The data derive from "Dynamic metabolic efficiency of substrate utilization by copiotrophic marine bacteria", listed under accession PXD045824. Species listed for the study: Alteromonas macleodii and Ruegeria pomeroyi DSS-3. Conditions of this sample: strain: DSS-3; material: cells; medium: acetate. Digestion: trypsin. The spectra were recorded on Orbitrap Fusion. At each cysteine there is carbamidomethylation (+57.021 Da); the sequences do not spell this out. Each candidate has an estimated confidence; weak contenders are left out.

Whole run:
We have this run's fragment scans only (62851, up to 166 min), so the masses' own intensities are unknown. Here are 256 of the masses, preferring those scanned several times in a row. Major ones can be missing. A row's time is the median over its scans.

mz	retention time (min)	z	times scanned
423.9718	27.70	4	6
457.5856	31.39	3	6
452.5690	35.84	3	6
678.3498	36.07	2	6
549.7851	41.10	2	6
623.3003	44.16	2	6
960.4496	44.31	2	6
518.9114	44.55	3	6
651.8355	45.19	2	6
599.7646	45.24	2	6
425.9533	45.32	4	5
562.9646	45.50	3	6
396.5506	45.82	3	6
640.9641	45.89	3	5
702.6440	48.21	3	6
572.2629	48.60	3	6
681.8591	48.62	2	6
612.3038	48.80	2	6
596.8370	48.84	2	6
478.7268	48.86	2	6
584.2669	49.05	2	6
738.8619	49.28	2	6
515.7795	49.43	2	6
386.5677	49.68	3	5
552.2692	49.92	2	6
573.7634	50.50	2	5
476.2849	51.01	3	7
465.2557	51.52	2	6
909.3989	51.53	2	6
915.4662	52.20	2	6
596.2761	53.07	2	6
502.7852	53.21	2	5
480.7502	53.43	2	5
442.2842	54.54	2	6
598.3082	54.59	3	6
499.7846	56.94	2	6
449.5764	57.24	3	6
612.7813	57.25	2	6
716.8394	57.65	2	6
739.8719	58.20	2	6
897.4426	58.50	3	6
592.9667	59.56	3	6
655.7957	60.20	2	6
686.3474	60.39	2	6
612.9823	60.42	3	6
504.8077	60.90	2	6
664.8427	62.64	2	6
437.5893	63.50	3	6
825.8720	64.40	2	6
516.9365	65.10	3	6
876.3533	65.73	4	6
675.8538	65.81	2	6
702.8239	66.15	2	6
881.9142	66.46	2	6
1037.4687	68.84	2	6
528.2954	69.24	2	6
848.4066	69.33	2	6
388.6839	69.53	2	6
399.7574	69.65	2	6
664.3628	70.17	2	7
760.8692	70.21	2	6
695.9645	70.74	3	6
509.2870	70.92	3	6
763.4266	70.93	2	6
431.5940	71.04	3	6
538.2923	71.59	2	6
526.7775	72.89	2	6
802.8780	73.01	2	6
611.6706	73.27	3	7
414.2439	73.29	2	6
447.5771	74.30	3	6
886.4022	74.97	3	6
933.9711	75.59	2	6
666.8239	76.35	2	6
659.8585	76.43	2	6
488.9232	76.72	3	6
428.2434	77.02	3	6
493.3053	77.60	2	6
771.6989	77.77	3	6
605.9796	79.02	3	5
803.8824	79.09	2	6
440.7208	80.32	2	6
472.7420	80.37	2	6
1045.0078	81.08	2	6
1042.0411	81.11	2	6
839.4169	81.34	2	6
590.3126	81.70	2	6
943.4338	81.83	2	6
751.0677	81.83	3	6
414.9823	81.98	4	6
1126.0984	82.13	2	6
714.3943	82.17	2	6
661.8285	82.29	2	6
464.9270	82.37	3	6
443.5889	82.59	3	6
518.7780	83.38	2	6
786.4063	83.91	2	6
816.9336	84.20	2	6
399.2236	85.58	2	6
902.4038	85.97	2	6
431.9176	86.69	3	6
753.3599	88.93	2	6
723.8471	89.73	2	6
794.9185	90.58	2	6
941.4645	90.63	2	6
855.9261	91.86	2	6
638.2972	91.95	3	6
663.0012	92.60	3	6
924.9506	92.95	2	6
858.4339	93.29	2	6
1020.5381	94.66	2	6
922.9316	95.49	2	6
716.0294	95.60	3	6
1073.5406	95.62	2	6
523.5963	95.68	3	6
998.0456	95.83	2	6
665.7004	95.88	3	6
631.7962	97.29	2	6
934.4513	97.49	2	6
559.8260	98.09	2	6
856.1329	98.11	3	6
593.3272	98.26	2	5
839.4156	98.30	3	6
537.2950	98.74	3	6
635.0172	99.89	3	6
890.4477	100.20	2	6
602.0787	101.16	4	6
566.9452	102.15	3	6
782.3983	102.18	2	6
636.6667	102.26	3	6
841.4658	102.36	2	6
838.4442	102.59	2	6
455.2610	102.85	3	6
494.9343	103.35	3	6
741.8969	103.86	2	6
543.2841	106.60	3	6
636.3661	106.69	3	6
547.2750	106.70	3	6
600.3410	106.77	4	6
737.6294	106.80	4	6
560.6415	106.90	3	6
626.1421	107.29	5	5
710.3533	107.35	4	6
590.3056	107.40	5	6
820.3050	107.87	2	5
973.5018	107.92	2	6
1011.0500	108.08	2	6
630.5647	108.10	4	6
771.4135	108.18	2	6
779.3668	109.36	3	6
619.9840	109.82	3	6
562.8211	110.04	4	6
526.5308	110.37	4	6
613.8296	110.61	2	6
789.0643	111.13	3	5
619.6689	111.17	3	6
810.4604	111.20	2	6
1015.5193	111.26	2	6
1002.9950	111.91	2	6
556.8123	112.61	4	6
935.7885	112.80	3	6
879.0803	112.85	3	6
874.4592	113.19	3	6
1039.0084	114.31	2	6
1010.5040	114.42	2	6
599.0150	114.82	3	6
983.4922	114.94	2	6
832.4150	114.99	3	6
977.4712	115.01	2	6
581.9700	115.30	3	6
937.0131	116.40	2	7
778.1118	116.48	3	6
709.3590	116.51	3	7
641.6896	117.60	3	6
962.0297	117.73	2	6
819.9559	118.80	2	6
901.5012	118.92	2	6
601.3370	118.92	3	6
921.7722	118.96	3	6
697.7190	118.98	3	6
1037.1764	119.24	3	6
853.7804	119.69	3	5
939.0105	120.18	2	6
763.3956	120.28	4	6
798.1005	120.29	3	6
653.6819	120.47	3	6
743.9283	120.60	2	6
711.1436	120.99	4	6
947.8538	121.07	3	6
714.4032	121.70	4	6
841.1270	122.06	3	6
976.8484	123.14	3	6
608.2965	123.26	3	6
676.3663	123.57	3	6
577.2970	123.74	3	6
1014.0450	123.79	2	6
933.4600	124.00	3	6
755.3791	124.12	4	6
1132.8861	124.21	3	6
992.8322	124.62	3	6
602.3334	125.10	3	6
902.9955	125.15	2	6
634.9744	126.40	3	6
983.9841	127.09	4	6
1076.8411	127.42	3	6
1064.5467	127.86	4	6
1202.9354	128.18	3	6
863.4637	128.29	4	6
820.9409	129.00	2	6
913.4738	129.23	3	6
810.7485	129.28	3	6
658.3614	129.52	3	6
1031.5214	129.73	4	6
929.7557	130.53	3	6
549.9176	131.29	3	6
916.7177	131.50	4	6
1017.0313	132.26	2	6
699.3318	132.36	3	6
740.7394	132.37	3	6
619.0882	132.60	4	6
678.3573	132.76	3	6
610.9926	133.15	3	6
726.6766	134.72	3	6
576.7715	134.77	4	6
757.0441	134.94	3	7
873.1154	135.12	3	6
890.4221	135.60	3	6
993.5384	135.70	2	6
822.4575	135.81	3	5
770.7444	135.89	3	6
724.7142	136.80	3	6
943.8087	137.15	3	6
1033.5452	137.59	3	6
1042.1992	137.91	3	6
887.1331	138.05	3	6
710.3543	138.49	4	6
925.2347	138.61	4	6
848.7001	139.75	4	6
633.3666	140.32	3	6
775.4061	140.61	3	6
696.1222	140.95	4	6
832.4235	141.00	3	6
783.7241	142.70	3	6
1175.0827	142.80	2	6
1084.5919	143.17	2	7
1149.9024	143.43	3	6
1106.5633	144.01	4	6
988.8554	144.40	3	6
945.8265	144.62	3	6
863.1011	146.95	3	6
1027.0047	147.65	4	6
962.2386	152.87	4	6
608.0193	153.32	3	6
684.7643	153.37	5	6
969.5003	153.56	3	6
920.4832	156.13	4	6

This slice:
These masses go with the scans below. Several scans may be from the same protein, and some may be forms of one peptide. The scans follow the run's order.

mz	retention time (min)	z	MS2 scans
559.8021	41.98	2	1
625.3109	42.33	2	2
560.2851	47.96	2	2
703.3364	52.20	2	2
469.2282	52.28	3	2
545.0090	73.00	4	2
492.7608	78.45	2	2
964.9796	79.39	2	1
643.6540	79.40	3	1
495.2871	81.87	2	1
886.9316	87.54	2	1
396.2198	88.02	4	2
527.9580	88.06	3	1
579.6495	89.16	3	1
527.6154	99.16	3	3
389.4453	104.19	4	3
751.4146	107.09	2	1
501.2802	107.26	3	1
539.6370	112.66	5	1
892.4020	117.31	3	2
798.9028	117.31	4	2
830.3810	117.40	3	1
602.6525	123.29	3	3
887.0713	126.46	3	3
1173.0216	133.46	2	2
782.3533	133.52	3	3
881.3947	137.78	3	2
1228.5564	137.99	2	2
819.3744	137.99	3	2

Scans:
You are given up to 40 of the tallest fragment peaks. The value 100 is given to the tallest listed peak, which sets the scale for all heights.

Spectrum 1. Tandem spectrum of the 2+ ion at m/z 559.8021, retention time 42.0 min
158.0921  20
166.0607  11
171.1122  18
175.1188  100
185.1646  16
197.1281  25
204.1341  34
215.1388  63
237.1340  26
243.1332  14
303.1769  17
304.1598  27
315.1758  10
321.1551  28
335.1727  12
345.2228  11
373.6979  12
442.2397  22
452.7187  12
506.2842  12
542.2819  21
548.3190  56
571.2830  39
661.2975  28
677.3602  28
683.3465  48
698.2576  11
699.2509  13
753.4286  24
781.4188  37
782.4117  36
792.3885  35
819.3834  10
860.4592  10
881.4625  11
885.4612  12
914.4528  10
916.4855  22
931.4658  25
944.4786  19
Identified fragments: y1 (175.1188), y4 (548.3190), y5 (677.3602), y6 (792.3885), b2 (171.1122), b4 (442.2397), b5 (571.2830), b7 (781.4188), b8 (944.4786), y1-NH3 (158.0921), y2-NH3 (321.1551), y7-NH3 (931.4658), a7 (753.4286), a8 (916.4855)
Best candidate: AVRDEPIYR
Estimated confidence: 99%
Close rivals: none close
Another precursor seems to contribute: SARPVGDVMGK, charge 2, m/z 558.79; its peaks: y2 (204.1341), b3 (315.1758), y3 (335.1727), b7 (683.3465), b8 (782.4117)

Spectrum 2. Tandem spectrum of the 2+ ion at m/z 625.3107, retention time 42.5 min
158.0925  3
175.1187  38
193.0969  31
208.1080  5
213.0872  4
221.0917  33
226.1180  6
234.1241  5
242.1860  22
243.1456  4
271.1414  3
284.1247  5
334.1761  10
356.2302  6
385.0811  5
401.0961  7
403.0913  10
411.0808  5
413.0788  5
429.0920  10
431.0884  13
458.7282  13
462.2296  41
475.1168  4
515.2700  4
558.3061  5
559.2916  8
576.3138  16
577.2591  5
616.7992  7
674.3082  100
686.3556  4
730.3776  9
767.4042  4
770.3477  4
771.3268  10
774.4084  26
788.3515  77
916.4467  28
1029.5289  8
Identified fragments: y1 (175.1187), y4 (462.2296), y5 (577.2591), y6 (674.3082), y7 (788.3515), y8 (916.4467), y8^2 (458.7282), y9 (1029.5289), y9^2 (515.2700), b2 (221.0917), b3 (334.1761), b5 (576.3138), y1-NH3 (158.0925), y7-H2O (770.3477), y7-NH3 (771.3268), b5-H2O (558.3061), b5-NH3 (559.2916), a2 (193.0969), p-NH3^2 (616.7992), int(PD) (213.0872), int(LK) (242.1860), int(KN) (243.1456), int(PDA) (284.1247), int(LKN) (356.2302)
Best candidate: GYLKNPDATDR
Estimated confidence: 99%
Close rivals: none close

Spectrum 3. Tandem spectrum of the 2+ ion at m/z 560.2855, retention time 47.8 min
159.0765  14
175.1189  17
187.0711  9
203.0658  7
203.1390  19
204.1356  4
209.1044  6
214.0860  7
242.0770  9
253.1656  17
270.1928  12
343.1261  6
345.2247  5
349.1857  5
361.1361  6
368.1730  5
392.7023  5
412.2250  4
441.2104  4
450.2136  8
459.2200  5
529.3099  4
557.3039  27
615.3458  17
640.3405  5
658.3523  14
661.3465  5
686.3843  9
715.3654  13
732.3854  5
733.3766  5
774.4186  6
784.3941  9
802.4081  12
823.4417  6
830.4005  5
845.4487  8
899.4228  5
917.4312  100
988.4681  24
Identified fragments: y2 (203.1390), b2 (270.1928), b5 (557.3039), b6 (658.3523), b8 (802.4081), b9 (917.4312), b9^2 (459.2200), b10 (988.4681), b2-NH3 (253.1656), b6-H2O (640.3405), b7-H2O^2 (349.1857), b8-H2O (784.3941), b8-H2O^2 (392.7023), b9-H2O (899.4228), b9-H2O^2 (450.2136), a5 (529.3099), int(TG) (159.0765), int(GE) (187.0711), int(SD) (203.0658), int(TGSD) (361.1361)
Best candidate: IRTGETGSDAL
Estimated confidence: 99%
Close rivals: none close

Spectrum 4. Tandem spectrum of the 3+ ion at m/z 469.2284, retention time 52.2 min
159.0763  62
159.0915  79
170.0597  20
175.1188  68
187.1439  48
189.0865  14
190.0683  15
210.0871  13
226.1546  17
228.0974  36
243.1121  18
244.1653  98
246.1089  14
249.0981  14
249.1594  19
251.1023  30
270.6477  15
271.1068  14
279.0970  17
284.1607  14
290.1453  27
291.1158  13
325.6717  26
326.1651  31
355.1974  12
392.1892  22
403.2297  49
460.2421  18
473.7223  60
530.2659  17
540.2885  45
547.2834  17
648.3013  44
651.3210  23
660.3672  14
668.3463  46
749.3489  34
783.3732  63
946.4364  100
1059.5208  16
Identified fragments: y1 (175.1188), y2 (290.1453), y3 (403.2297), y4 (540.2885), y4^2 (270.6477), y5 (668.3463), y6 (783.3732), y6^2 (392.1892), y7 (946.4364), y7^2 (473.7223), y8 (1059.5208), y8^2 (530.2659), b2 (159.0763), b3 (246.1089), b5 (460.2421), y5-NH3 (651.3210), y5-H2O^2 (325.6717), y5-NH3^2 (326.1651), b3-H2O (228.0974), int(ST) (189.0865), int(YD-CO) (251.1023), int(YD) (279.0970)
Best candidate: TGSTIYDQHLDR
Estimated confidence: 99%
Close rivals: none close

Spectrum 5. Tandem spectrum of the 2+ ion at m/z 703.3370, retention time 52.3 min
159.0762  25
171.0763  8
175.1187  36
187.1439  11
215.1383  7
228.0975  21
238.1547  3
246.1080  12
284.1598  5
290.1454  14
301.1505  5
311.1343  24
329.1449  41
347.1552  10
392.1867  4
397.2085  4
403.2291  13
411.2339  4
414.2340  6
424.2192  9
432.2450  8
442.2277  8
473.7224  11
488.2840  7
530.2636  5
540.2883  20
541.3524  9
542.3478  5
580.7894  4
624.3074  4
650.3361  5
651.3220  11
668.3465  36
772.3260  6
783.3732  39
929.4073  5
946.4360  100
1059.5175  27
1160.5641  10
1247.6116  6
The same neutral mass as scan 4, in a different charge state and at about the same time. Shared peaks include that scan's y4, y5, y6, y6^2, y7, y7^2, y8 and y8^2.
Identified fragments: y1 (175.1187), y2 (290.1454), y3 (403.2291), y4 (540.2883), y5 (668.3465), y6 (783.3732), y6^2 (392.1867), y7 (946.4360), y7^2 (473.7224), y8 (1059.5175), y8^2 (530.2636), y9 (1160.5641), y9^2 (580.7894), y10^2 (624.3074), b2 (159.0762), b3 (246.1080), b4 (347.1552), y5-H2O (650.3361), y5-NH3 (651.3220), y7-NH3 (929.4073), b3-H2O (228.0975), b4-H2O (329.1449), b5-H2O (442.2277), int(TI-CO) (187.1439), int(TI) (215.1383)
Best candidate: TGSTIYDQHLDR
Estimated confidence: 99%
Close rivals: none close

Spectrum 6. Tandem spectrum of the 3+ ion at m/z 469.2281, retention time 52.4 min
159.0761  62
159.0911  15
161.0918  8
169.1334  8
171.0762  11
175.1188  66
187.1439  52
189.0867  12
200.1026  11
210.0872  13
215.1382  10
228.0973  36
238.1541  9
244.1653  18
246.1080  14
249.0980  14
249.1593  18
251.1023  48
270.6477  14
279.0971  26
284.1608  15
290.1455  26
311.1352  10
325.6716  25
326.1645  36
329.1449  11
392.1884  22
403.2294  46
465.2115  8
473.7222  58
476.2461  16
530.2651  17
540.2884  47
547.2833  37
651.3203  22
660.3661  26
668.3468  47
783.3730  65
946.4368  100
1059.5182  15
The same precursor as scan 4 and at about the same time. Shared peaks include that scan's y4^2, y5, y6, y6^2, y7, y7^2, y8 and y8^2.
Identified fragments: y1 (175.1188), y2 (290.1455), y3 (403.2294), y4 (540.2884), y4^2 (270.6477), y5 (668.3468), y6 (783.3730), y6^2 (392.1884), y7 (946.4368), y7^2 (473.7222), y8 (1059.5182), y8^2 (530.2651), b2 (159.0761), b3 (246.1080), y5-NH3 (651.3203), y5-H2O^2 (325.6716), y5-NH3^2 (326.1645), y7-NH3^2 (465.2115), b3-H2O (228.0973), b4-H2O (329.1449), int(ST-CO) (161.0918), int(ST-H2O) (171.0762), int(TI-CO) (187.1439), int(ST) (189.0867), int(TI) (215.1382), int(YD-CO) (251.1023), int(YD) (279.0971)
Best candidate: TGSTIYDQHLDR
Estimated confidence: 99%
Close rivals: none close

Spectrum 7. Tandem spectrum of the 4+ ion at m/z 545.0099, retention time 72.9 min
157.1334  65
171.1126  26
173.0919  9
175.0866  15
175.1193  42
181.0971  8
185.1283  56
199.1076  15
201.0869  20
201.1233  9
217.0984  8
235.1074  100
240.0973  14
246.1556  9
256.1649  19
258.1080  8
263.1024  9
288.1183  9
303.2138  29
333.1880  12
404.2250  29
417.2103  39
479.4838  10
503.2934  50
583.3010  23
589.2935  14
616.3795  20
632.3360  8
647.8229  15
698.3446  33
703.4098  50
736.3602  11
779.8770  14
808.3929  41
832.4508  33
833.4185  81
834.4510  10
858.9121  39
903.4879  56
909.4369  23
Identified fragments: y1 (175.1193), y2 (303.2138), y4 (503.2934), y5 (632.3360), y9^2 (583.3010), y10^2 (647.8229), y11^2 (698.3446), y12^2 (779.8770), y13^2 (808.3929), y14^2 (858.9121), y15^2 (909.4369), y16^4 (479.4838), b2 (263.1024), a2 (235.1074)
Best candidate: DFPTTGYTEVRYDEAEKR
Estimated confidence: 99%
Close rivals: none close
Another precursor seems to contribute: ALAESLVASAR, charge 2, m/z 544.31; its peaks: b2 (185.1283), y2 (246.1556), b3 (256.1649), y3 (333.1880), y4 (404.2250), y6 (616.3795), y7 (703.4098), y8 (832.4508), y9 (903.4879)

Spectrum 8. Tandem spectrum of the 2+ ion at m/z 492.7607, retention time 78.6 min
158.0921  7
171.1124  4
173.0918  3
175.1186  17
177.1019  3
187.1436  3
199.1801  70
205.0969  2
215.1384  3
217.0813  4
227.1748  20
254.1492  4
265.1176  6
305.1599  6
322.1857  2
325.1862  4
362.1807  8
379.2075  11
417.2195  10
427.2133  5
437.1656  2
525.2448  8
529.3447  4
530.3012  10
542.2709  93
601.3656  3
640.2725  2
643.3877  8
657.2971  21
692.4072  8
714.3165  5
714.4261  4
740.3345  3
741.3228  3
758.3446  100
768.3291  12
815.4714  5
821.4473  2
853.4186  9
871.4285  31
Identified fragments: y1 (175.1186), y2 (322.1857), y3 (379.2075), y4 (542.2709), y5 (657.2971), y6 (758.3446), y7 (871.4285), b2 (227.1748), y1-NH3 (158.0921), y2-NH3 (305.1599), y3-NH3 (362.1807), y4-NH3 (525.2448), y5-NH3 (640.2725), y6-H2O (740.3345), y6-NH3 (741.3228), y7-H2O (853.4186), y7-H2O^2 (427.2133), a2 (199.1801), int(GF-CO) (177.1019), int(LT-CO) (187.1436), int(GF) (205.0969), int(LT) (215.1384), int(TD) (217.0813), int(TDYG) (437.1656)
Best candidate: ILTDYGFR
Estimated confidence: 99%
Close rivals: none close
Another precursor seems to contribute: GITALIGNAR, charge 2, m/z 493.29; its peaks: b2 (171.1124), y4 (417.2195), y5 (530.3012), y6 (643.3877), y7 (714.4261), y8 (815.4714)

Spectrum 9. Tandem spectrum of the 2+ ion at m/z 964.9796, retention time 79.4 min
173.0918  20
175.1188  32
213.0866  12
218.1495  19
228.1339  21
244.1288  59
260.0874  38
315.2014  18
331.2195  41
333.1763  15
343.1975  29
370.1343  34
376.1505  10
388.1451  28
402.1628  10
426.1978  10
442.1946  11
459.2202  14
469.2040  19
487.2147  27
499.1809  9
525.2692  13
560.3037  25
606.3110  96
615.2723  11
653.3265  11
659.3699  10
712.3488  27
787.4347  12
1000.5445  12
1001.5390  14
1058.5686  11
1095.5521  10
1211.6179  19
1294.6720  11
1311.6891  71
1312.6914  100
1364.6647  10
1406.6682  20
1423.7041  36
Identified fragments: y1 (175.1188), y2 (331.2195), y10 (1211.6179), y10^2 (606.3110), y12 (1423.7041), y12^2 (712.3488), b2 (173.0918), b3 (244.1288), b4 (343.1975), y12-NH3 (1406.6682), a4 (315.2014), int(YPD) (376.1505)
Best candidate: TAAVYPDYPSVVYGDRR
Estimated confidence: 90%
Close rivals: none close
Another precursor seems to contribute: GASGDVQPDVNVQVNLDAK, charge 2, m/z 963.48; its peaks: y2 (218.1495), y3 (333.1763), b5 (388.1451), b6 (487.2147), y5 (560.3037), b7 (615.2723), y6 (659.3699), y7 (787.4347), y9 (1000.5445), y12 (1311.6891)

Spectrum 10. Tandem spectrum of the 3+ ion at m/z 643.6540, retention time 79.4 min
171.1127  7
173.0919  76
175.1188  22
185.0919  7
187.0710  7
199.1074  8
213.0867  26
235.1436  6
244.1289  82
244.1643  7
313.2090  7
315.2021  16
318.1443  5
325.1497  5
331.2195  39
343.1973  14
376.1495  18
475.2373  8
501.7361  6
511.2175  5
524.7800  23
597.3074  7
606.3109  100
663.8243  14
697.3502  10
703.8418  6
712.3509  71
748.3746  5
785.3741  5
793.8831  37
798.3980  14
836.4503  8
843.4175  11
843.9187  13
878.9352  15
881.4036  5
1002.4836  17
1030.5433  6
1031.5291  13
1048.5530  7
The same neutral mass as scan 9, in a different charge state and at about the same time. Recurring here: that scan's b2, b3, b4, y1, y2, y10^2 and y12^2.
Identified fragments: y1 (175.1188), y2 (331.2195), y9 (1048.5530), y9^2 (524.7800), y10^2 (606.3109), y11^2 (663.8243), y12^2 (712.3509), y13^2 (793.8831), y14^2 (843.4175), y15^2 (878.9352), b2 (173.0919), b3 (244.1289), b4 (343.1973), b8 (881.4036), y2-H2O (313.2090), y6-NH3 (748.3746), y9-H2O (1030.5433), y9-NH3 (1031.5291), y10-H2O^2 (597.3074), y12-NH3^2 (703.8418), y13-NH3^2 (785.3741), a4 (315.2021), int(AV) (171.1127), int(PS) (185.0919), int(PD) (213.0867), int(YPD) (376.1495), y14^2 iso1 (843.9187)
Best candidate: TAAVYPDYPSVVYGDRR
Estimated confidence: 99%
Close rivals: none close

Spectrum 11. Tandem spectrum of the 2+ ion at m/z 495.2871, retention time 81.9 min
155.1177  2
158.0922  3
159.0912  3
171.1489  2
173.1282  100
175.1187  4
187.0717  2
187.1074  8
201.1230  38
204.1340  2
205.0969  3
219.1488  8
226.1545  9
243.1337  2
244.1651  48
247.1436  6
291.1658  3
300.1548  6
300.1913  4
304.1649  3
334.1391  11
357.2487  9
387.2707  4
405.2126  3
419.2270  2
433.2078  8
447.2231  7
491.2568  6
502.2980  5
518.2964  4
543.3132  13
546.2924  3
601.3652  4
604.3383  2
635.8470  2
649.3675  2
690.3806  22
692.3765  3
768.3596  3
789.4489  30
Identified fragments: y2 (244.1651), y3 (357.2487), y5 (543.3132), y6 (690.3806), y7 (789.4489), b2 (201.1230), b3 (300.1913), y2-H2O (226.1545), a2 (173.1282), int(GE) (187.0717), int(FG) (205.0969), int(VF-CO) (219.1488), int(EL) (243.1337), int(VF) (247.1436), int(GEL) (300.1548), int(VFG) (304.1649), int(FGE) (334.1391), int(VFGE) (433.2078), int(FGEL) (447.2231)
Best candidate: TVVFGELPK
Estimated confidence: 99%
Close rivals: none close
Another precursor seems to contribute: NAAREPEIVDLVR, charge 3, m/z 494.61; its peaks: y1 (175.1187), y3 (387.2707), y4 (502.2980), y5 (601.3652), b7 (768.3596)

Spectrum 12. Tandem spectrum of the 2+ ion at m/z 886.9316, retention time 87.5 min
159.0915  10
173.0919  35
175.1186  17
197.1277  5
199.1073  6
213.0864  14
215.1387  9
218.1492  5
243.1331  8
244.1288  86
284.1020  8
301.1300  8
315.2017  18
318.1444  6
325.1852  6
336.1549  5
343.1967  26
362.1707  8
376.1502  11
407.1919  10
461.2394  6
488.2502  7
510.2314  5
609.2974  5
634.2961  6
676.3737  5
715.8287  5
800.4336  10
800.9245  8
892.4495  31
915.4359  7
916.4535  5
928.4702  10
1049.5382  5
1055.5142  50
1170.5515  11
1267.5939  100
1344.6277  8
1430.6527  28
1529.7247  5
Against scan 10, this peptide measures about 156.09 Da lighter. Shared peaks include that scan's b2, b3, b4 and y1. Shifted by that mass, divided by the ion's charge: that scan's y9 to 892.4495 (y8 here), y12^2 to 634.2961 (y11^2 here), y13^2 to 715.8287 (y12^2 here).
Identified fragments: y1 (175.1186), y4 (510.2314), y5 (609.2974), y8 (892.4495), y9 (1055.5142), y11 (1267.5939), y11^2 (634.2961), y12 (1430.6527), y12^2 (715.8287), y13 (1529.7247), b2 (173.0919), b3 (244.1288), b4 (343.1967), b4-H2O (325.1852), b5-H2O (488.2502), a4 (315.2017), int(PD) (213.0864), int(YPD) (376.1502)
Best candidate: TAAVYPDYPSVVYGDR
Estimated confidence: 99%
Close rivals: none close

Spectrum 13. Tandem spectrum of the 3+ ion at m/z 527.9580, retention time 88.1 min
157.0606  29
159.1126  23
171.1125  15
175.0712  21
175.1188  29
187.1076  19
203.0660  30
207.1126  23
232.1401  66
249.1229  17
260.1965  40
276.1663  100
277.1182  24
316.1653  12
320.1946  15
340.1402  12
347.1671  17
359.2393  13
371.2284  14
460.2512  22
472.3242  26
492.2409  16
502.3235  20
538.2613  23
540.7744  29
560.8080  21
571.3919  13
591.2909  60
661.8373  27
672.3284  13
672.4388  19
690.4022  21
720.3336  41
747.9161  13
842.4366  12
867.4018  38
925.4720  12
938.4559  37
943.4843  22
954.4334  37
Identified fragments: y2 (260.1965), y4 (502.3235), y5^2 (320.1946), y12^2 (690.4022), y13^2 (747.9161), b2 (203.0660), b6 (672.3284), b8 (842.4366), b9 (943.4843), b10^2 (540.7744), b12^2 (661.8373), y3-H2O (371.2284), b9-H2O (925.4720), a2 (175.0712)
Best candidate: SDALRELGTHLELK
Estimated confidence: 99%
Close rivals: none close
Another precursor seems to contribute: VSFEMLDGR, charge 2, m/z 527.25; its peaks: y1 (175.1188), b2 (187.1076), y2 (232.1401), y3 (347.1671), y4 (460.2512), y5 (591.2909), y6 (720.3336), y7 (867.4018), y8 (954.4334)

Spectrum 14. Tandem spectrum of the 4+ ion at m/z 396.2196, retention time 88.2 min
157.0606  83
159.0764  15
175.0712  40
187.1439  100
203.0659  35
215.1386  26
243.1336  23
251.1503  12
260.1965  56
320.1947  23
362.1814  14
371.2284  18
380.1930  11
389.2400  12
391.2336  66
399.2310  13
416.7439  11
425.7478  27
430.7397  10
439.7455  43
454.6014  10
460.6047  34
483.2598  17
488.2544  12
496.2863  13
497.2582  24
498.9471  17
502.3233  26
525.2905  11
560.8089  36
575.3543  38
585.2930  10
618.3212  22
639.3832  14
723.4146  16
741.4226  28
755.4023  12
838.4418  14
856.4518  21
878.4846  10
The same neutral mass as scan 13, at another charge and at about the same time. The peaks in common include that scan's b2, y2, y4 and y5^2.
Identified fragments: y2 (260.1965), y3 (389.2400), y4 (502.3233), y5 (639.3832), y5^2 (320.1947), y7^2 (399.2310), y12^3 (460.6047), y13^3 (498.9471), b2 (203.0659), y3-H2O (371.2284), a2 (175.0712), int(HLE-H2O) (362.1814), int(HLE) (380.1930)
Best candidate: SDALRELGTHLELK
Estimated confidence: 99%
Close rivals: none close

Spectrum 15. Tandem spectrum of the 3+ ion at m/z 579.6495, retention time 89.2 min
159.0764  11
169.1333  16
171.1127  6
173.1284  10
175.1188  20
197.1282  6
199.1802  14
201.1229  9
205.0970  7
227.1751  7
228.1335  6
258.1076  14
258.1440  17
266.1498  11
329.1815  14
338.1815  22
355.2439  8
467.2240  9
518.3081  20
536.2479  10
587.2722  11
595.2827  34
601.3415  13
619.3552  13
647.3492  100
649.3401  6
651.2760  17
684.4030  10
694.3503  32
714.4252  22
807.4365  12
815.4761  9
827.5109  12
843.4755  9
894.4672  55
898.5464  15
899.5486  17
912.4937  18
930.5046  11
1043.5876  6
Identified fragments: y1 (175.1188), y2 (338.1815), y3 (467.2240), y4 (595.2827), y5 (694.3503), y6 (807.4365), y7 (894.4672), b3 (355.2439), b4 (518.3081), b5 (647.3492), b7 (843.4755), b8 (930.5046), b9 (1043.5876), b8-H2O (912.4937), a5 (619.3552), a7 (815.4761), int(PV-CO) (169.1333), int(SL-CO) (173.1284), int(PV) (197.1282), int(SL) (201.1229), int(VQ) (228.1335), int(QE) (258.1076)
Best candidate: RVVYEPVSLVQEYR
Estimated confidence: 99%
Close rivals: none close

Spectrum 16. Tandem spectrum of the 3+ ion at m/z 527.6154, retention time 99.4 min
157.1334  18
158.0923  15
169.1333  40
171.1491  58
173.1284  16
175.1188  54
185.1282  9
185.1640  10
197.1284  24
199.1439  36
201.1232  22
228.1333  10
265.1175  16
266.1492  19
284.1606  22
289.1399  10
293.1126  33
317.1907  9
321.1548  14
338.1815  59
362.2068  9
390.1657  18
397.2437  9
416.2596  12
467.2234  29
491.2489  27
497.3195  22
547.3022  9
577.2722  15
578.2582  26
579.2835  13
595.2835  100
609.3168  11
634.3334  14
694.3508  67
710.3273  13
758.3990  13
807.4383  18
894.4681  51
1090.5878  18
Compared with scan 15, this peptide measures about 156.10 Da lighter. The peaks in common include scan 15's y1, y2, y3, y4, y5, y6 and y7. Shifted by that mass: scan 15's b3 to 199.1439 (b2 here), b4 to 362.2068 (b3 here), b5 to 491.2489 (b4 here).
Identified fragments: y1 (175.1188), y2 (338.1815), y3 (467.2234), y4 (595.2835), y5 (694.3508), y6 (807.4383), y7 (894.4681), y9 (1090.5878), b2 (199.1439), b3 (362.2068), b4 (491.2489), y1-NH3 (158.0923), y2-NH3 (321.1548), y4-H2O (577.2722), y4-NH3 (578.2582), y4-H2O^2 (289.1399), a2 (171.1491), int(PV-CO) (169.1333), int(SL-CO) (173.1284), int(PV) (197.1284), int(SL) (201.1232), int(VQ) (228.1333), int(YE-CO) (265.1175), int(PVS-H2O) (266.1492), int(PVS) (284.1606), int(YE) (293.1126), int(YEP) (390.1657), int(PVSL) (397.2437)
Best candidate: VVYEPVSLVQEYR
Estimated confidence: 99%
Close rivals: none close

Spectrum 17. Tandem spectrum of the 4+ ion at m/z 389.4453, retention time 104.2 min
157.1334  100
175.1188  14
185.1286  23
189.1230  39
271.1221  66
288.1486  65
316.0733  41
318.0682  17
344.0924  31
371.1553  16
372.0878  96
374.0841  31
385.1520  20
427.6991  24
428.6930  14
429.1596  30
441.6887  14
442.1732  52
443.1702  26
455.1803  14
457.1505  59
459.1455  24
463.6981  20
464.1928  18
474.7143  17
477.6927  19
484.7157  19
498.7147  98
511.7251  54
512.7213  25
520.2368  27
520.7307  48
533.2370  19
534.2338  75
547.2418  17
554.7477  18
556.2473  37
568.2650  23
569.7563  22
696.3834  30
Identified fragments: no assignments
Best candidate: none found

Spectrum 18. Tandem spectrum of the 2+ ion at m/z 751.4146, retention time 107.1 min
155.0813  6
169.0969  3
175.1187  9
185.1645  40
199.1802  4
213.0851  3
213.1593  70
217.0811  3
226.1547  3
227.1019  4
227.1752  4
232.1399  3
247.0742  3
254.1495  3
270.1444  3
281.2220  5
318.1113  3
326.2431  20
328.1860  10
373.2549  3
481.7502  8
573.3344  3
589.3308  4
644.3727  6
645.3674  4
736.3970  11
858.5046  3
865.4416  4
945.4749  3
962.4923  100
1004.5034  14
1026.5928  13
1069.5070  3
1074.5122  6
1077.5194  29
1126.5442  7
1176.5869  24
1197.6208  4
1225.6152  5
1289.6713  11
Identified fragments: y1 (175.1187), y3 (373.2549), y5 (589.3308), y6 (736.3970), y7 (865.4416), y8 (962.4923), y8^2 (481.7502), y9 (1077.5194), y10 (1176.5869), y11 (1289.6713), b2 (213.1593), b3 (326.2431), y8-NH3 (945.4749), a2 (185.1645), int(LI-CO) (199.1802), int(DP) (213.0851), int(SE) (217.0811), int(PE) (227.1019), int(LI) (227.1752), int(IVD) (328.1860)
Best candidate: VLIVDPEFSEVVR
Estimated confidence: 99%
Close rivals: none close
Another precursor seems to contribute: AVEQDIRDAGAVPATIAVIEGR, charge 3, m/z 751.07; its peaks: y2 (232.1399), y5 (573.3344), y6 (644.3727), y8 (858.5046), y10 (1026.5928), b11 (1126.5442), b12 (1225.6152)

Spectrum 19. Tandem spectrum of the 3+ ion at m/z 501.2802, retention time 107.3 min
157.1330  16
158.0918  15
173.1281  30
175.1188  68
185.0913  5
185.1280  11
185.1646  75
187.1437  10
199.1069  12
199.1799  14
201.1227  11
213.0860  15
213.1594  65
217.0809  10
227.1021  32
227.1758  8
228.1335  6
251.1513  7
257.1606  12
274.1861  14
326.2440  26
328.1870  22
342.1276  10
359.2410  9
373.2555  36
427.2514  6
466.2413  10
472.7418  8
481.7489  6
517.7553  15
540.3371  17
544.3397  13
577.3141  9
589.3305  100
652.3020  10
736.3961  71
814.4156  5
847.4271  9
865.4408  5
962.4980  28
The same neutral mass as scan 18, in a different charge state and at about the same time. Recurring here: that scan's b3, y1, y3, y5, y6, y7, y8 and y8^2.
Identified fragments: y1 (175.1188), y2 (274.1861), y3 (373.2555), y5 (589.3305), y6 (736.3961), y7 (865.4408), y8 (962.4980), y8^2 (481.7489), b2 (213.1594), b3 (326.2440), b5 (540.3371), y1-NH3 (158.0918), y2-NH3 (257.1606), y7-H2O (847.4271), y8-H2O^2 (472.7418), a2 (185.1646), int(DP-CO) (185.0913), int(PE-CO) (199.1069), int(LI-CO) (199.1799), int(DP) (213.0860), int(SE) (217.0809), int(PE) (227.1021), int(LI) (227.1758), int(IVD) (328.1870), int(DPE) (342.1276)
Best candidate: VLIVDPEFSEVVR
Estimated confidence: 99%
Close rivals: none close

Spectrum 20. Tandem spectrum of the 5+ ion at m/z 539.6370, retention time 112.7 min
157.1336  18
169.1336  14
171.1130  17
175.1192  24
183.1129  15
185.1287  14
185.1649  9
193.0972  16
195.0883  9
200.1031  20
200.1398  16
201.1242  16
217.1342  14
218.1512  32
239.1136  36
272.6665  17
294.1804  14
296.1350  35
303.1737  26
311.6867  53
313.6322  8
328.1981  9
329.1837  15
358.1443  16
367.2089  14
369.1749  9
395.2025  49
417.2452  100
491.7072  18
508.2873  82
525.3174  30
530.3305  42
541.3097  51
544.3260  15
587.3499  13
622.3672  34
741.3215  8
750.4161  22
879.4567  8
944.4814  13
Identified fragments: no assignments
Best candidate: no confident match

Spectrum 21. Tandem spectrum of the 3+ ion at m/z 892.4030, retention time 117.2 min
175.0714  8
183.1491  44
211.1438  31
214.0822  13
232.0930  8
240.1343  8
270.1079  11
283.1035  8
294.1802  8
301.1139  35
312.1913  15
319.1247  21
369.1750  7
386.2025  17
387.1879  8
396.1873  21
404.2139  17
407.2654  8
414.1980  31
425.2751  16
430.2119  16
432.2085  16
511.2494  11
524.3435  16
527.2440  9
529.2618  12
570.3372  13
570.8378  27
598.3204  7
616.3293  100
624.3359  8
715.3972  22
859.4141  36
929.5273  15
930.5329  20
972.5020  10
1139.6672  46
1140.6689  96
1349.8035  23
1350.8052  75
Identified fragments: y8 (859.4141), y8^2 (430.2119), y9 (972.5020)
Best candidate: QFDFM(+15.99)SPWEGADYILPGDEKKEG
Estimated confidence: 60%
Close rivals: other, 40%
Another precursor seems to contribute: SSGSLPIPITIVPGDLSK, charge 2, m/z 891.01; its peaks: b2 (175.0714), b3 (232.0930), b4 (319.1247), b5 (432.2085), b6 (529.2618), y6 (616.3293), y7 (715.3972), y9 (929.5273), y11 (1139.6672), y13 (1349.8035)

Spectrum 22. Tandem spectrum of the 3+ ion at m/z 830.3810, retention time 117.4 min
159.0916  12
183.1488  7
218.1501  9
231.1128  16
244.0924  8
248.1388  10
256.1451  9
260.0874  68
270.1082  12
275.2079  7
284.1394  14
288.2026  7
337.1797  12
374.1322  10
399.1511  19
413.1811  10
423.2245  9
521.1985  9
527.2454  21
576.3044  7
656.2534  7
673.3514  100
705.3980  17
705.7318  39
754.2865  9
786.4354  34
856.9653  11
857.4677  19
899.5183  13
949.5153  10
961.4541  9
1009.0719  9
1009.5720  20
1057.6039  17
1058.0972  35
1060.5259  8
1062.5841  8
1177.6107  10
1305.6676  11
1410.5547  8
Identified fragments: y2 (275.2079), y5 (576.3044), y6 (673.3514), y6^2 (337.1797), y7 (786.4354), y8 (899.5183), y9 (1062.5841), y10 (1177.6107), y12 (1305.6676), b3-NH3 (374.1322), b4-NH3 (521.1985), b6-H2O (754.2865), a2 (248.1388), int(GAD) (244.0924), int(PGD) (270.1082), int(PGDE) (399.1511), int(PWE) (413.1811), int(PGDEK) (527.2454), imm(W) (159.0916)
Best candidate: QFDFM(+15.99)SPWEGADYILPGDEKK
Estimated confidence: 90%
Close rivals: none close

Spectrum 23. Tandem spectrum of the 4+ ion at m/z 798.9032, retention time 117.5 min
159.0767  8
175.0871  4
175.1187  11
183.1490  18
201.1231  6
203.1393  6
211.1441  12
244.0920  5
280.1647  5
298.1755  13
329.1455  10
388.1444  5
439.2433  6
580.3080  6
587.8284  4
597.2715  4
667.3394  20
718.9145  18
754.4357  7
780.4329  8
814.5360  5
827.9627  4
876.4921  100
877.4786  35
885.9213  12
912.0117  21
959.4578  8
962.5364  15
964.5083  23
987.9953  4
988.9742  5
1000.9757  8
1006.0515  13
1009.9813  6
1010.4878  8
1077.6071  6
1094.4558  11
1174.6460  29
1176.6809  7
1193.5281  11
Identified fragments: y1 (175.1187), y4 (580.3080), y5 (667.3394), y6 (780.4329), y7 (877.4786), y7^2 (439.2433), y8 (964.5083), y10 (1174.6460), y10^2 (587.8284), b2 (159.0767), b16^2 (885.9213), b17^2 (959.4578), b18^2 (1009.9813), b4-H2O (329.1455), b18-H2O^2 (1000.9757), int(PLS-H2O) (280.1647), int(PLS) (298.1755), b18^2 iso1 (1010.4878)
Best candidate: TGSTIYDQHLDRTPANFTPLSPLSYIER
Estimated confidence: 90%
Close rivals: none close

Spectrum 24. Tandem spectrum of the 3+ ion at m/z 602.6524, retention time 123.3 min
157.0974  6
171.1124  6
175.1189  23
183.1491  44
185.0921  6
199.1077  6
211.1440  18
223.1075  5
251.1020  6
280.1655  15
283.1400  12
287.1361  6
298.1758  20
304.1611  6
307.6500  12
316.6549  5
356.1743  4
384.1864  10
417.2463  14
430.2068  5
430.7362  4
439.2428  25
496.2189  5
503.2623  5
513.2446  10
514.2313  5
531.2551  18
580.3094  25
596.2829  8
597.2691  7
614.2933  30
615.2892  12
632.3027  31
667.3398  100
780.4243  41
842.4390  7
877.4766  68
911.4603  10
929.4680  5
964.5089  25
Compared with scan 23, the neutral mass is about 1386.65 Da lighter. Recurring here: that scan's y1, y4, y5, y6, y7, y7^2 and y8.
Identified fragments: y1 (175.1189), y2 (304.1611), y3 (417.2463), y4 (580.3094), y5 (667.3398), y6 (780.4243), y7 (877.4766), y7^2 (439.2428), y8 (964.5089), b2 (199.1077), b4 (384.1864), b5 (531.2551), b6 (632.3027), b8 (842.4390), b9 (929.4680), y2-NH3 (287.1361), b5-H2O (513.2446), b5-NH3 (514.2313), b6-H2O (614.2933), b9-H2O (911.4603), a2 (171.1124), a5 (503.2623), int(SP-CO) (157.0974), int(PL-CO) (183.1491), int(SP) (185.0921), int(PL) (211.1440), int(SY-CO) (223.1075), int(SY) (251.1020), int(PLS-H2O) (280.1655), int(PAN) (283.1400), int(PLS) (298.1758), int(PANF) (430.2068)
Best candidate: TPANFTPLSPLSYIER
Estimated confidence: 99%
Close rivals: none close

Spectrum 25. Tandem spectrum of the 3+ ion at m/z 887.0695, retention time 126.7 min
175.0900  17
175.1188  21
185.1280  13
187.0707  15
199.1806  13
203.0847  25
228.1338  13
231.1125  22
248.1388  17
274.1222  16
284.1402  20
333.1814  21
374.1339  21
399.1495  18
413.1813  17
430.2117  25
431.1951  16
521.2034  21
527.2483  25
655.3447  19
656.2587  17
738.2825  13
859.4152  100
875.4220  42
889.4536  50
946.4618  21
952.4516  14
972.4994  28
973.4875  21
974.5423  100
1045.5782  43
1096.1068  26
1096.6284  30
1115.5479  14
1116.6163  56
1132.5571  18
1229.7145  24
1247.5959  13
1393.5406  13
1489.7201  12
Identified fragments: y8 (859.4152), y8^2 (430.2117), y9 (972.4994), y17^2 (952.4516), y2-H2O (187.0707), b3-NH3 (374.1339), b4-NH3 (521.2034), b12-H2O (1393.5406), a2 (248.1388), int(PGDE) (399.1495), int(PWE) (413.1813), int(PGDEK) (527.2483), int(PGDEKK) (655.3447)
Best candidate: QFDFMSPWEGADYILPGDEKKEG
Estimated confidence: 60%
Close rivals: other, 40%
Another precursor seems to contribute: MAASAADVINLDLEDSVAPSDKDSAR, charge 3, m/z 887.76; its peaks: y1 (175.1188), b2 (203.0847), b3 (274.1222), y8 (875.4220), y9 (946.4618), y11 (1132.5571), y14 (1489.7201)

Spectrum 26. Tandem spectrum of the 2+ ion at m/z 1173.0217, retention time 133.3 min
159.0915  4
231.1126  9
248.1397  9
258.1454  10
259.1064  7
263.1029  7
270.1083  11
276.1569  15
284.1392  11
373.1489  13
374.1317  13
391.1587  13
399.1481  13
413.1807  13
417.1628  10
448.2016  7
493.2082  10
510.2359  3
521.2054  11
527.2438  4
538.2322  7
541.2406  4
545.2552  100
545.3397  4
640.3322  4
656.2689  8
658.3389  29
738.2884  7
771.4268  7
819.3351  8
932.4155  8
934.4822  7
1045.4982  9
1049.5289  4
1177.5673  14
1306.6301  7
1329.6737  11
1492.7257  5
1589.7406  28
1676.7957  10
Identified fragments: y2 (276.1569), y4 (448.2016), y5 (545.2552), y6 (658.3389), y7 (771.4268), y8 (934.4822), y9 (1049.5289), y11 (1177.5673), y12 (1306.6301), y14 (1589.7406), y15 (1676.7957), b3 (391.1587), b4 (538.2322), y2-H2O (258.1454), y5-H2O (527.2438), y6-H2O (640.3322), b2-NH3 (259.1064), b3-H2O (373.1489), b3-NH3 (374.1317), b4-NH3 (521.2054), b6-H2O (738.2884), a2 (248.1397), a4 (510.2359), int(FD) (263.1029), int(PGD) (270.1083), int(PW) (284.1392), int(PGDE) (399.1481), int(PWE) (413.1807), int(PWEGA) (541.2406), int(PWEGAD) (656.2689), imm(W) (159.0915)
Best candidate: QFDFMSPWEGADYILPGDEK
Estimated confidence: 99%
Close rivals: none close

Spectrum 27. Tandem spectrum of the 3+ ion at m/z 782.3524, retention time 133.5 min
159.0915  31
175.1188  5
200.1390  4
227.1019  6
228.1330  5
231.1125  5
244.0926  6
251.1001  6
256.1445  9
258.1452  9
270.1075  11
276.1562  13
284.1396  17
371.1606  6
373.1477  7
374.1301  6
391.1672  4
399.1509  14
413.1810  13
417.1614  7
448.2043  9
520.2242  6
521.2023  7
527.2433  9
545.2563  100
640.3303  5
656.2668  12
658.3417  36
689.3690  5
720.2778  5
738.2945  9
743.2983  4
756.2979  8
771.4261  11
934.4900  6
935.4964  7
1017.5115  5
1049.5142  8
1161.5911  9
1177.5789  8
The same neutral mass as scan 26, at another charge and at about the same time. Shared peaks include scan 26's y2, y4, y5, y6, y7, y8, y9 and y11.
Identified fragments: y2 (276.1562), y4 (448.2043), y5 (545.2563), y6 (658.3417), y7 (771.4261), y8 (934.4900), y9 (1049.5142), y11 (1177.5789), b3 (391.1672), b6 (756.2979), y2-H2O (258.1452), y5-H2O (527.2433), y6-H2O (640.3303), b3-H2O (373.1477), b3-NH3 (374.1301), b4-H2O (520.2242), b4-NH3 (521.2023), b6-H2O (738.2945), int(GAD) (244.0926), int(PW-CO) (256.1445), int(PGD) (270.1075), int(PW) (284.1396), int(PGDE) (399.1509), int(PWE) (413.1810), int(PWEGAD) (656.2668), imm(W) (159.0915), y8 iso1 (935.4964)
Best candidate: QFDFMSPWEGADYILPGDEK
Estimated confidence: 99%
Close rivals: none close

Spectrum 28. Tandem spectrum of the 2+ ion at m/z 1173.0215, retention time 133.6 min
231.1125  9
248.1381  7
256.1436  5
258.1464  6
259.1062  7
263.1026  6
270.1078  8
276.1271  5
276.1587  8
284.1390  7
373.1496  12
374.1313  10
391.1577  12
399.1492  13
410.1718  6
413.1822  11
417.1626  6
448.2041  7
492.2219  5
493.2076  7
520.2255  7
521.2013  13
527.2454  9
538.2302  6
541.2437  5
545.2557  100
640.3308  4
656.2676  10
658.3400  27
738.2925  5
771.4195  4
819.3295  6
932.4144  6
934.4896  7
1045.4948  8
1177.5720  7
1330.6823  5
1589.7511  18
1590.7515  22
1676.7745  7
The same precursor as scan 26 and at about the same time. Shared peaks include scan 26's y4, y5, y6, y7, y8, y11, y14 and y15.
Identified fragments: y2 (276.1587), y4 (448.2041), y5 (545.2557), y6 (658.3400), y7 (771.4195), y8 (934.4896), y11 (1177.5720), y14 (1589.7511), y15 (1676.7745), b3 (391.1577), b4 (538.2302), y2-H2O (258.1464), y5-H2O (527.2454), y6-H2O (640.3308), b2-NH3 (259.1062), b3-H2O (373.1496), b3-NH3 (374.1313), b4-H2O (520.2255), b4-NH3 (521.2013), b6-H2O (738.2925), a2 (248.1381), int(PW-CO) (256.1436), int(FD) (263.1026), int(PGD) (270.1078), int(PW) (284.1390), int(PGDE) (399.1492), int(FDF) (410.1718), int(PWE) (413.1822), int(PWEGA) (541.2437), int(PWEGAD) (656.2676), y14 iso1 (1590.7515)
Best candidate: QFDFMSPWEGADYILPGDEK
Estimated confidence: 99%
Close rivals: none close

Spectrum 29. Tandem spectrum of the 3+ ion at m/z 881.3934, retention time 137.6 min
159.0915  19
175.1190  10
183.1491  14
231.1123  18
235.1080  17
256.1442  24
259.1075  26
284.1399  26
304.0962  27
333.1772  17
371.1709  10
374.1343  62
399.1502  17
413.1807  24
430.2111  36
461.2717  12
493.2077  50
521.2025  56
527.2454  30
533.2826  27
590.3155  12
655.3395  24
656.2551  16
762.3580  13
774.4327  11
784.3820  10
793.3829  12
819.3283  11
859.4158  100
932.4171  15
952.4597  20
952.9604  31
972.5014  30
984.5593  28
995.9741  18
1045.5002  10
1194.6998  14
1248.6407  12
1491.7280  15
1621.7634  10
Identified fragments: y3 (333.1772), y4 (461.2717), y5 (590.3155), y7 (762.3580), y8 (859.4158), y8^2 (430.2111), y9 (972.5014), y11 (1248.6407), y14 (1491.7280), y17^2 (952.4597), y18^2 (995.9741), b2 (259.1075), b3 (374.1343), b4 (521.2025), a2 (231.1123), a4 (493.2077), int(PW-CO) (256.1442), int(PW) (284.1399), int(SPW) (371.1709), int(PGDE) (399.1502), int(PWE) (413.1807), int(PGDEK) (527.2454), int(PGDEKK) (655.3395), imm(W) (159.0915), y17^2 iso1 (952.9604)
Best candidate: (-17.03)-QFDFMSPWEGADYILPGDEKKEG
Estimated confidence: 99%
Close rivals: none close

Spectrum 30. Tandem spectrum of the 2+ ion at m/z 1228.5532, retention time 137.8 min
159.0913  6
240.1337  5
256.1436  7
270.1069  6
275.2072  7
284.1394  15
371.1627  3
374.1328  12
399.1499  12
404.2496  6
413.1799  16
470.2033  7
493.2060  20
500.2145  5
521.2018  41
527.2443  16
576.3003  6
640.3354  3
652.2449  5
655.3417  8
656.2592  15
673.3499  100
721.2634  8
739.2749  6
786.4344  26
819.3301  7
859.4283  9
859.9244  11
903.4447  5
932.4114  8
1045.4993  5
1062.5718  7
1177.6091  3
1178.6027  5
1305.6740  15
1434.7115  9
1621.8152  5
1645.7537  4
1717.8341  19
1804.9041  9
Relative to scan 29, this peptide measures about 186.07 Da lighter. Shared peaks include that scan's b3 and b4. Moved by the same mass: scan 29's y4 to 275.2072 (y2 here), y5 to 404.2496 (y3 here), y7 to 576.3003 (y5 here), y8 to 673.3499 (y6 here), y9 to 786.4344 (y7 here).
Identified fragments: y2 (275.2072), y3 (404.2496), y5 (576.3003), y6 (673.3499), y7 (786.4344), y9 (1062.5718), y10 (1177.6091), y12 (1305.6740), y13 (1434.7115), y15 (1717.8341), y15^2 (859.4283), b3 (374.1328), b4 (521.2018), b5 (652.2449), b6 (739.2749), y6-H2O (655.3417), b6-H2O (721.2634), a4 (493.2060), int(PW-CO) (256.1436), int(PGD) (270.1069), int(PW) (284.1394), int(PGDE) (399.1499), int(PWE) (413.1799), int(PWEG) (470.2033), int(SPWE) (500.2145), int(PGDEK) (527.2443), imm(W) (159.0913), y15^2 iso1 (859.9244)
Best candidate: (-17.03)-QFDFMSPWEGADYILPGDEKK
Estimated confidence: 99%
Close rivals: none close

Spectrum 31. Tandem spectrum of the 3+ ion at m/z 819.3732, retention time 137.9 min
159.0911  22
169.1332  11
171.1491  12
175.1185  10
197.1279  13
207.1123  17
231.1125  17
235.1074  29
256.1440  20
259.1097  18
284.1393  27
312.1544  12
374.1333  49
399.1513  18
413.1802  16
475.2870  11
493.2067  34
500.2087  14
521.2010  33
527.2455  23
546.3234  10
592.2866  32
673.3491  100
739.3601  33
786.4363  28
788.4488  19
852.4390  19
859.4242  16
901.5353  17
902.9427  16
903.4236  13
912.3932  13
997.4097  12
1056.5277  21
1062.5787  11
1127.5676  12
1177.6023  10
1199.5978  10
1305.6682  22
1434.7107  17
Same neutral mass as scan 30, at another charge and at about the same time. Shared peaks include that scan's b4, y6, y7, y9, y10, y12, y13 and y15^2.
Identified fragments: y6 (673.3491), y7 (786.4363), y9 (1062.5787), y10 (1177.6023), y12 (1305.6682), y13 (1434.7107), y15^2 (859.4242), y16^2 (902.9427), b2 (259.1097), b3 (374.1333), b4 (521.2010), a2 (231.1125), a4 (493.2067), int(PW-CO) (256.1440), int(PW) (284.1393), int(PGDE) (399.1513), int(PWE) (413.1802), int(PGDEK) (527.2455), imm(W) (159.0911)
Best candidate: (-17.03)-QFDFMSPWEGADYILPGDEKK
Estimated confidence: 99%
Close rivals: none close
Another precursor seems to contribute: ISFEEMLELASLGAK, charge 2, m/z 819.43; its peaks: y5 (475.2870), y6 (546.3234), y8 (788.4488), y9 (901.5353)

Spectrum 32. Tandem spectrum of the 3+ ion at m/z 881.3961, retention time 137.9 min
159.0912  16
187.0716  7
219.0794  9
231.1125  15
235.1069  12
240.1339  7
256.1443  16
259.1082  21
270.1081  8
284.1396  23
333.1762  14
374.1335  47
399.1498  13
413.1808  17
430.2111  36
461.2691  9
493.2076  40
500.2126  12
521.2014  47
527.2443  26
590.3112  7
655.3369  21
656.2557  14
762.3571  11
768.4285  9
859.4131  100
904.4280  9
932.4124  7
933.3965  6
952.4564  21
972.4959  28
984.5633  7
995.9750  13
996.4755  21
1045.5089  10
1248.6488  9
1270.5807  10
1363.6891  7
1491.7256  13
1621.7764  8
The same precursor as scan 29 and at about the same time. The peaks in common include that scan's y7, y8, y8^2, y9, y11, y14, y17^2 and y18^2.
Identified fragments: y3 (333.1762), y4 (461.2691), y5 (590.3112), y7 (762.3571), y8 (859.4131), y8^2 (430.2111), y9 (972.4959), y11 (1248.6488), y14 (1491.7256), y17^2 (952.4564), y18^2 (995.9750), b2 (259.1082), b3 (374.1335), b4 (521.2014), y2-H2O (187.0716), a2 (231.1125), a4 (493.2076), int(MS) (219.0794), int(PW-CO) (256.1443), int(PGD) (270.1081), int(PW) (284.1396), int(PGDE) (399.1498), int(PWE) (413.1808), int(SPWE) (500.2126), int(PGDEK) (527.2443), int(PGDEKK) (655.3369), imm(W) (159.0912), y18^2 iso1 (996.4755)
Best candidate: (-17.03)-QFDFMSPWEGADYILPGDEKKEG
Estimated confidence: 99%
Close rivals: none close

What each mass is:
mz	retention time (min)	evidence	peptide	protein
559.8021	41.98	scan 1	AVRDEPIYR	3-methylmercaptopropionyl-CoA ligase (Q5LVM3)
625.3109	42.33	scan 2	GYLKNPDATDR	3-methylmercaptopropionyl-CoA ligase (Q5LVM3)
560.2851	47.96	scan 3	IRTGETGSDAL	glnB-1
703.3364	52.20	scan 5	TGSTIYDQHLDR	3-methylmercaptopropionyl-CoA ligase (Q5LVM3)
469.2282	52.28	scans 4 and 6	TGSTIYDQHLDR	3-methylmercaptopropionyl-CoA ligase (Q5LVM3)
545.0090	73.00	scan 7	DFPTTGYTEVRYDEAEKR	nuoC
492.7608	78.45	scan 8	ILTDYGFR	nuoC
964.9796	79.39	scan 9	TAAVYPDYPSVVYGDRR	3-methylmercaptopropionyl-CoA ligase (Q5LVM3)
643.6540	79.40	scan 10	TAAVYPDYPSVVYGDRR	3-methylmercaptopropionyl-CoA ligase (Q5LVM3)
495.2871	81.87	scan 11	TVVFGELPK	3-methylmercaptopropionyl-CoA ligase (Q5LVM3)
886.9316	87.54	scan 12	TAAVYPDYPSVVYGDR	3-methylmercaptopropionyl-CoA ligase (Q5LVM3)
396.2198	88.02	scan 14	SDALRELGTHLELK	nuoC
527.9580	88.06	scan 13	SDALRELGTHLELK	nuoC
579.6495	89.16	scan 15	RVVYEPVSLVQEYR	nuoC
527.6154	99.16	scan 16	VVYEPVSLVQEYR	nuoC
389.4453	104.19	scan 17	no label	-
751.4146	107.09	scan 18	VLIVDPEFSEVVR	3-methylmercaptopropionyl-CoA ligase (Q5LVM3)
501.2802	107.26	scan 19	VLIVDPEFSEVVR	3-methylmercaptopropionyl-CoA ligase (Q5LVM3)
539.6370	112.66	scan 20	no label	-
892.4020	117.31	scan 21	QFDFM(+15.99)SPWEGADYILPGDEKKEG (uncertain)	nuoC, if the peptide is right
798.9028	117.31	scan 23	TGSTIYDQHLDRTPANFTPLSPLSYIER	3-methylmercaptopropionyl-CoA ligase (Q5LVM3)
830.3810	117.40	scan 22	QFDFM(+15.99)SPWEGADYILPGDEKK	nuoC
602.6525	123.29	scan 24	TPANFTPLSPLSYIER	3-methylmercaptopropionyl-CoA ligase (Q5LVM3)
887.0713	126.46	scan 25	QFDFMSPWEGADYILPGDEKKEG (uncertain)	nuoC, if the peptide is right
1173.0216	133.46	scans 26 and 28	QFDFMSPWEGADYILPGDEK	nuoC
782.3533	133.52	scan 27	QFDFMSPWEGADYILPGDEK	nuoC
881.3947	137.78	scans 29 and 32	(-17.03)-QFDFMSPWEGADYILPGDEKKEG	nuoC
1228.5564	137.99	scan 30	(-17.03)-QFDFMSPWEGADYILPGDEKK	nuoC
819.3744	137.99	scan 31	(-17.03)-QFDFMSPWEGADYILPGDEKK	nuoC

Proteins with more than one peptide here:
- Scans 1, 2, 4, 5, 6, 9, 10, 11, 12, 18, 19, 23 and 24: 9 peptides of 3-methylmercaptopropionyl-CoA ligase (SPO0677, Q5LVM3). These scans cover residues 2-46, 121-133, 259-267, 403-413 and 516-524 of its 542 residues.
- Scans 7, 8, 13, 14, 15, 16, 22, 26, 27, 28, 29, 30, 31 and 32: 8 peptides of NADH-quinone oxidoreductase subunit C (nuoC, Q5LPR5). These scans cover residues 2-15, 133-140 and 147-200 of its 200 residues. Scans 21 and 25 may belong here too.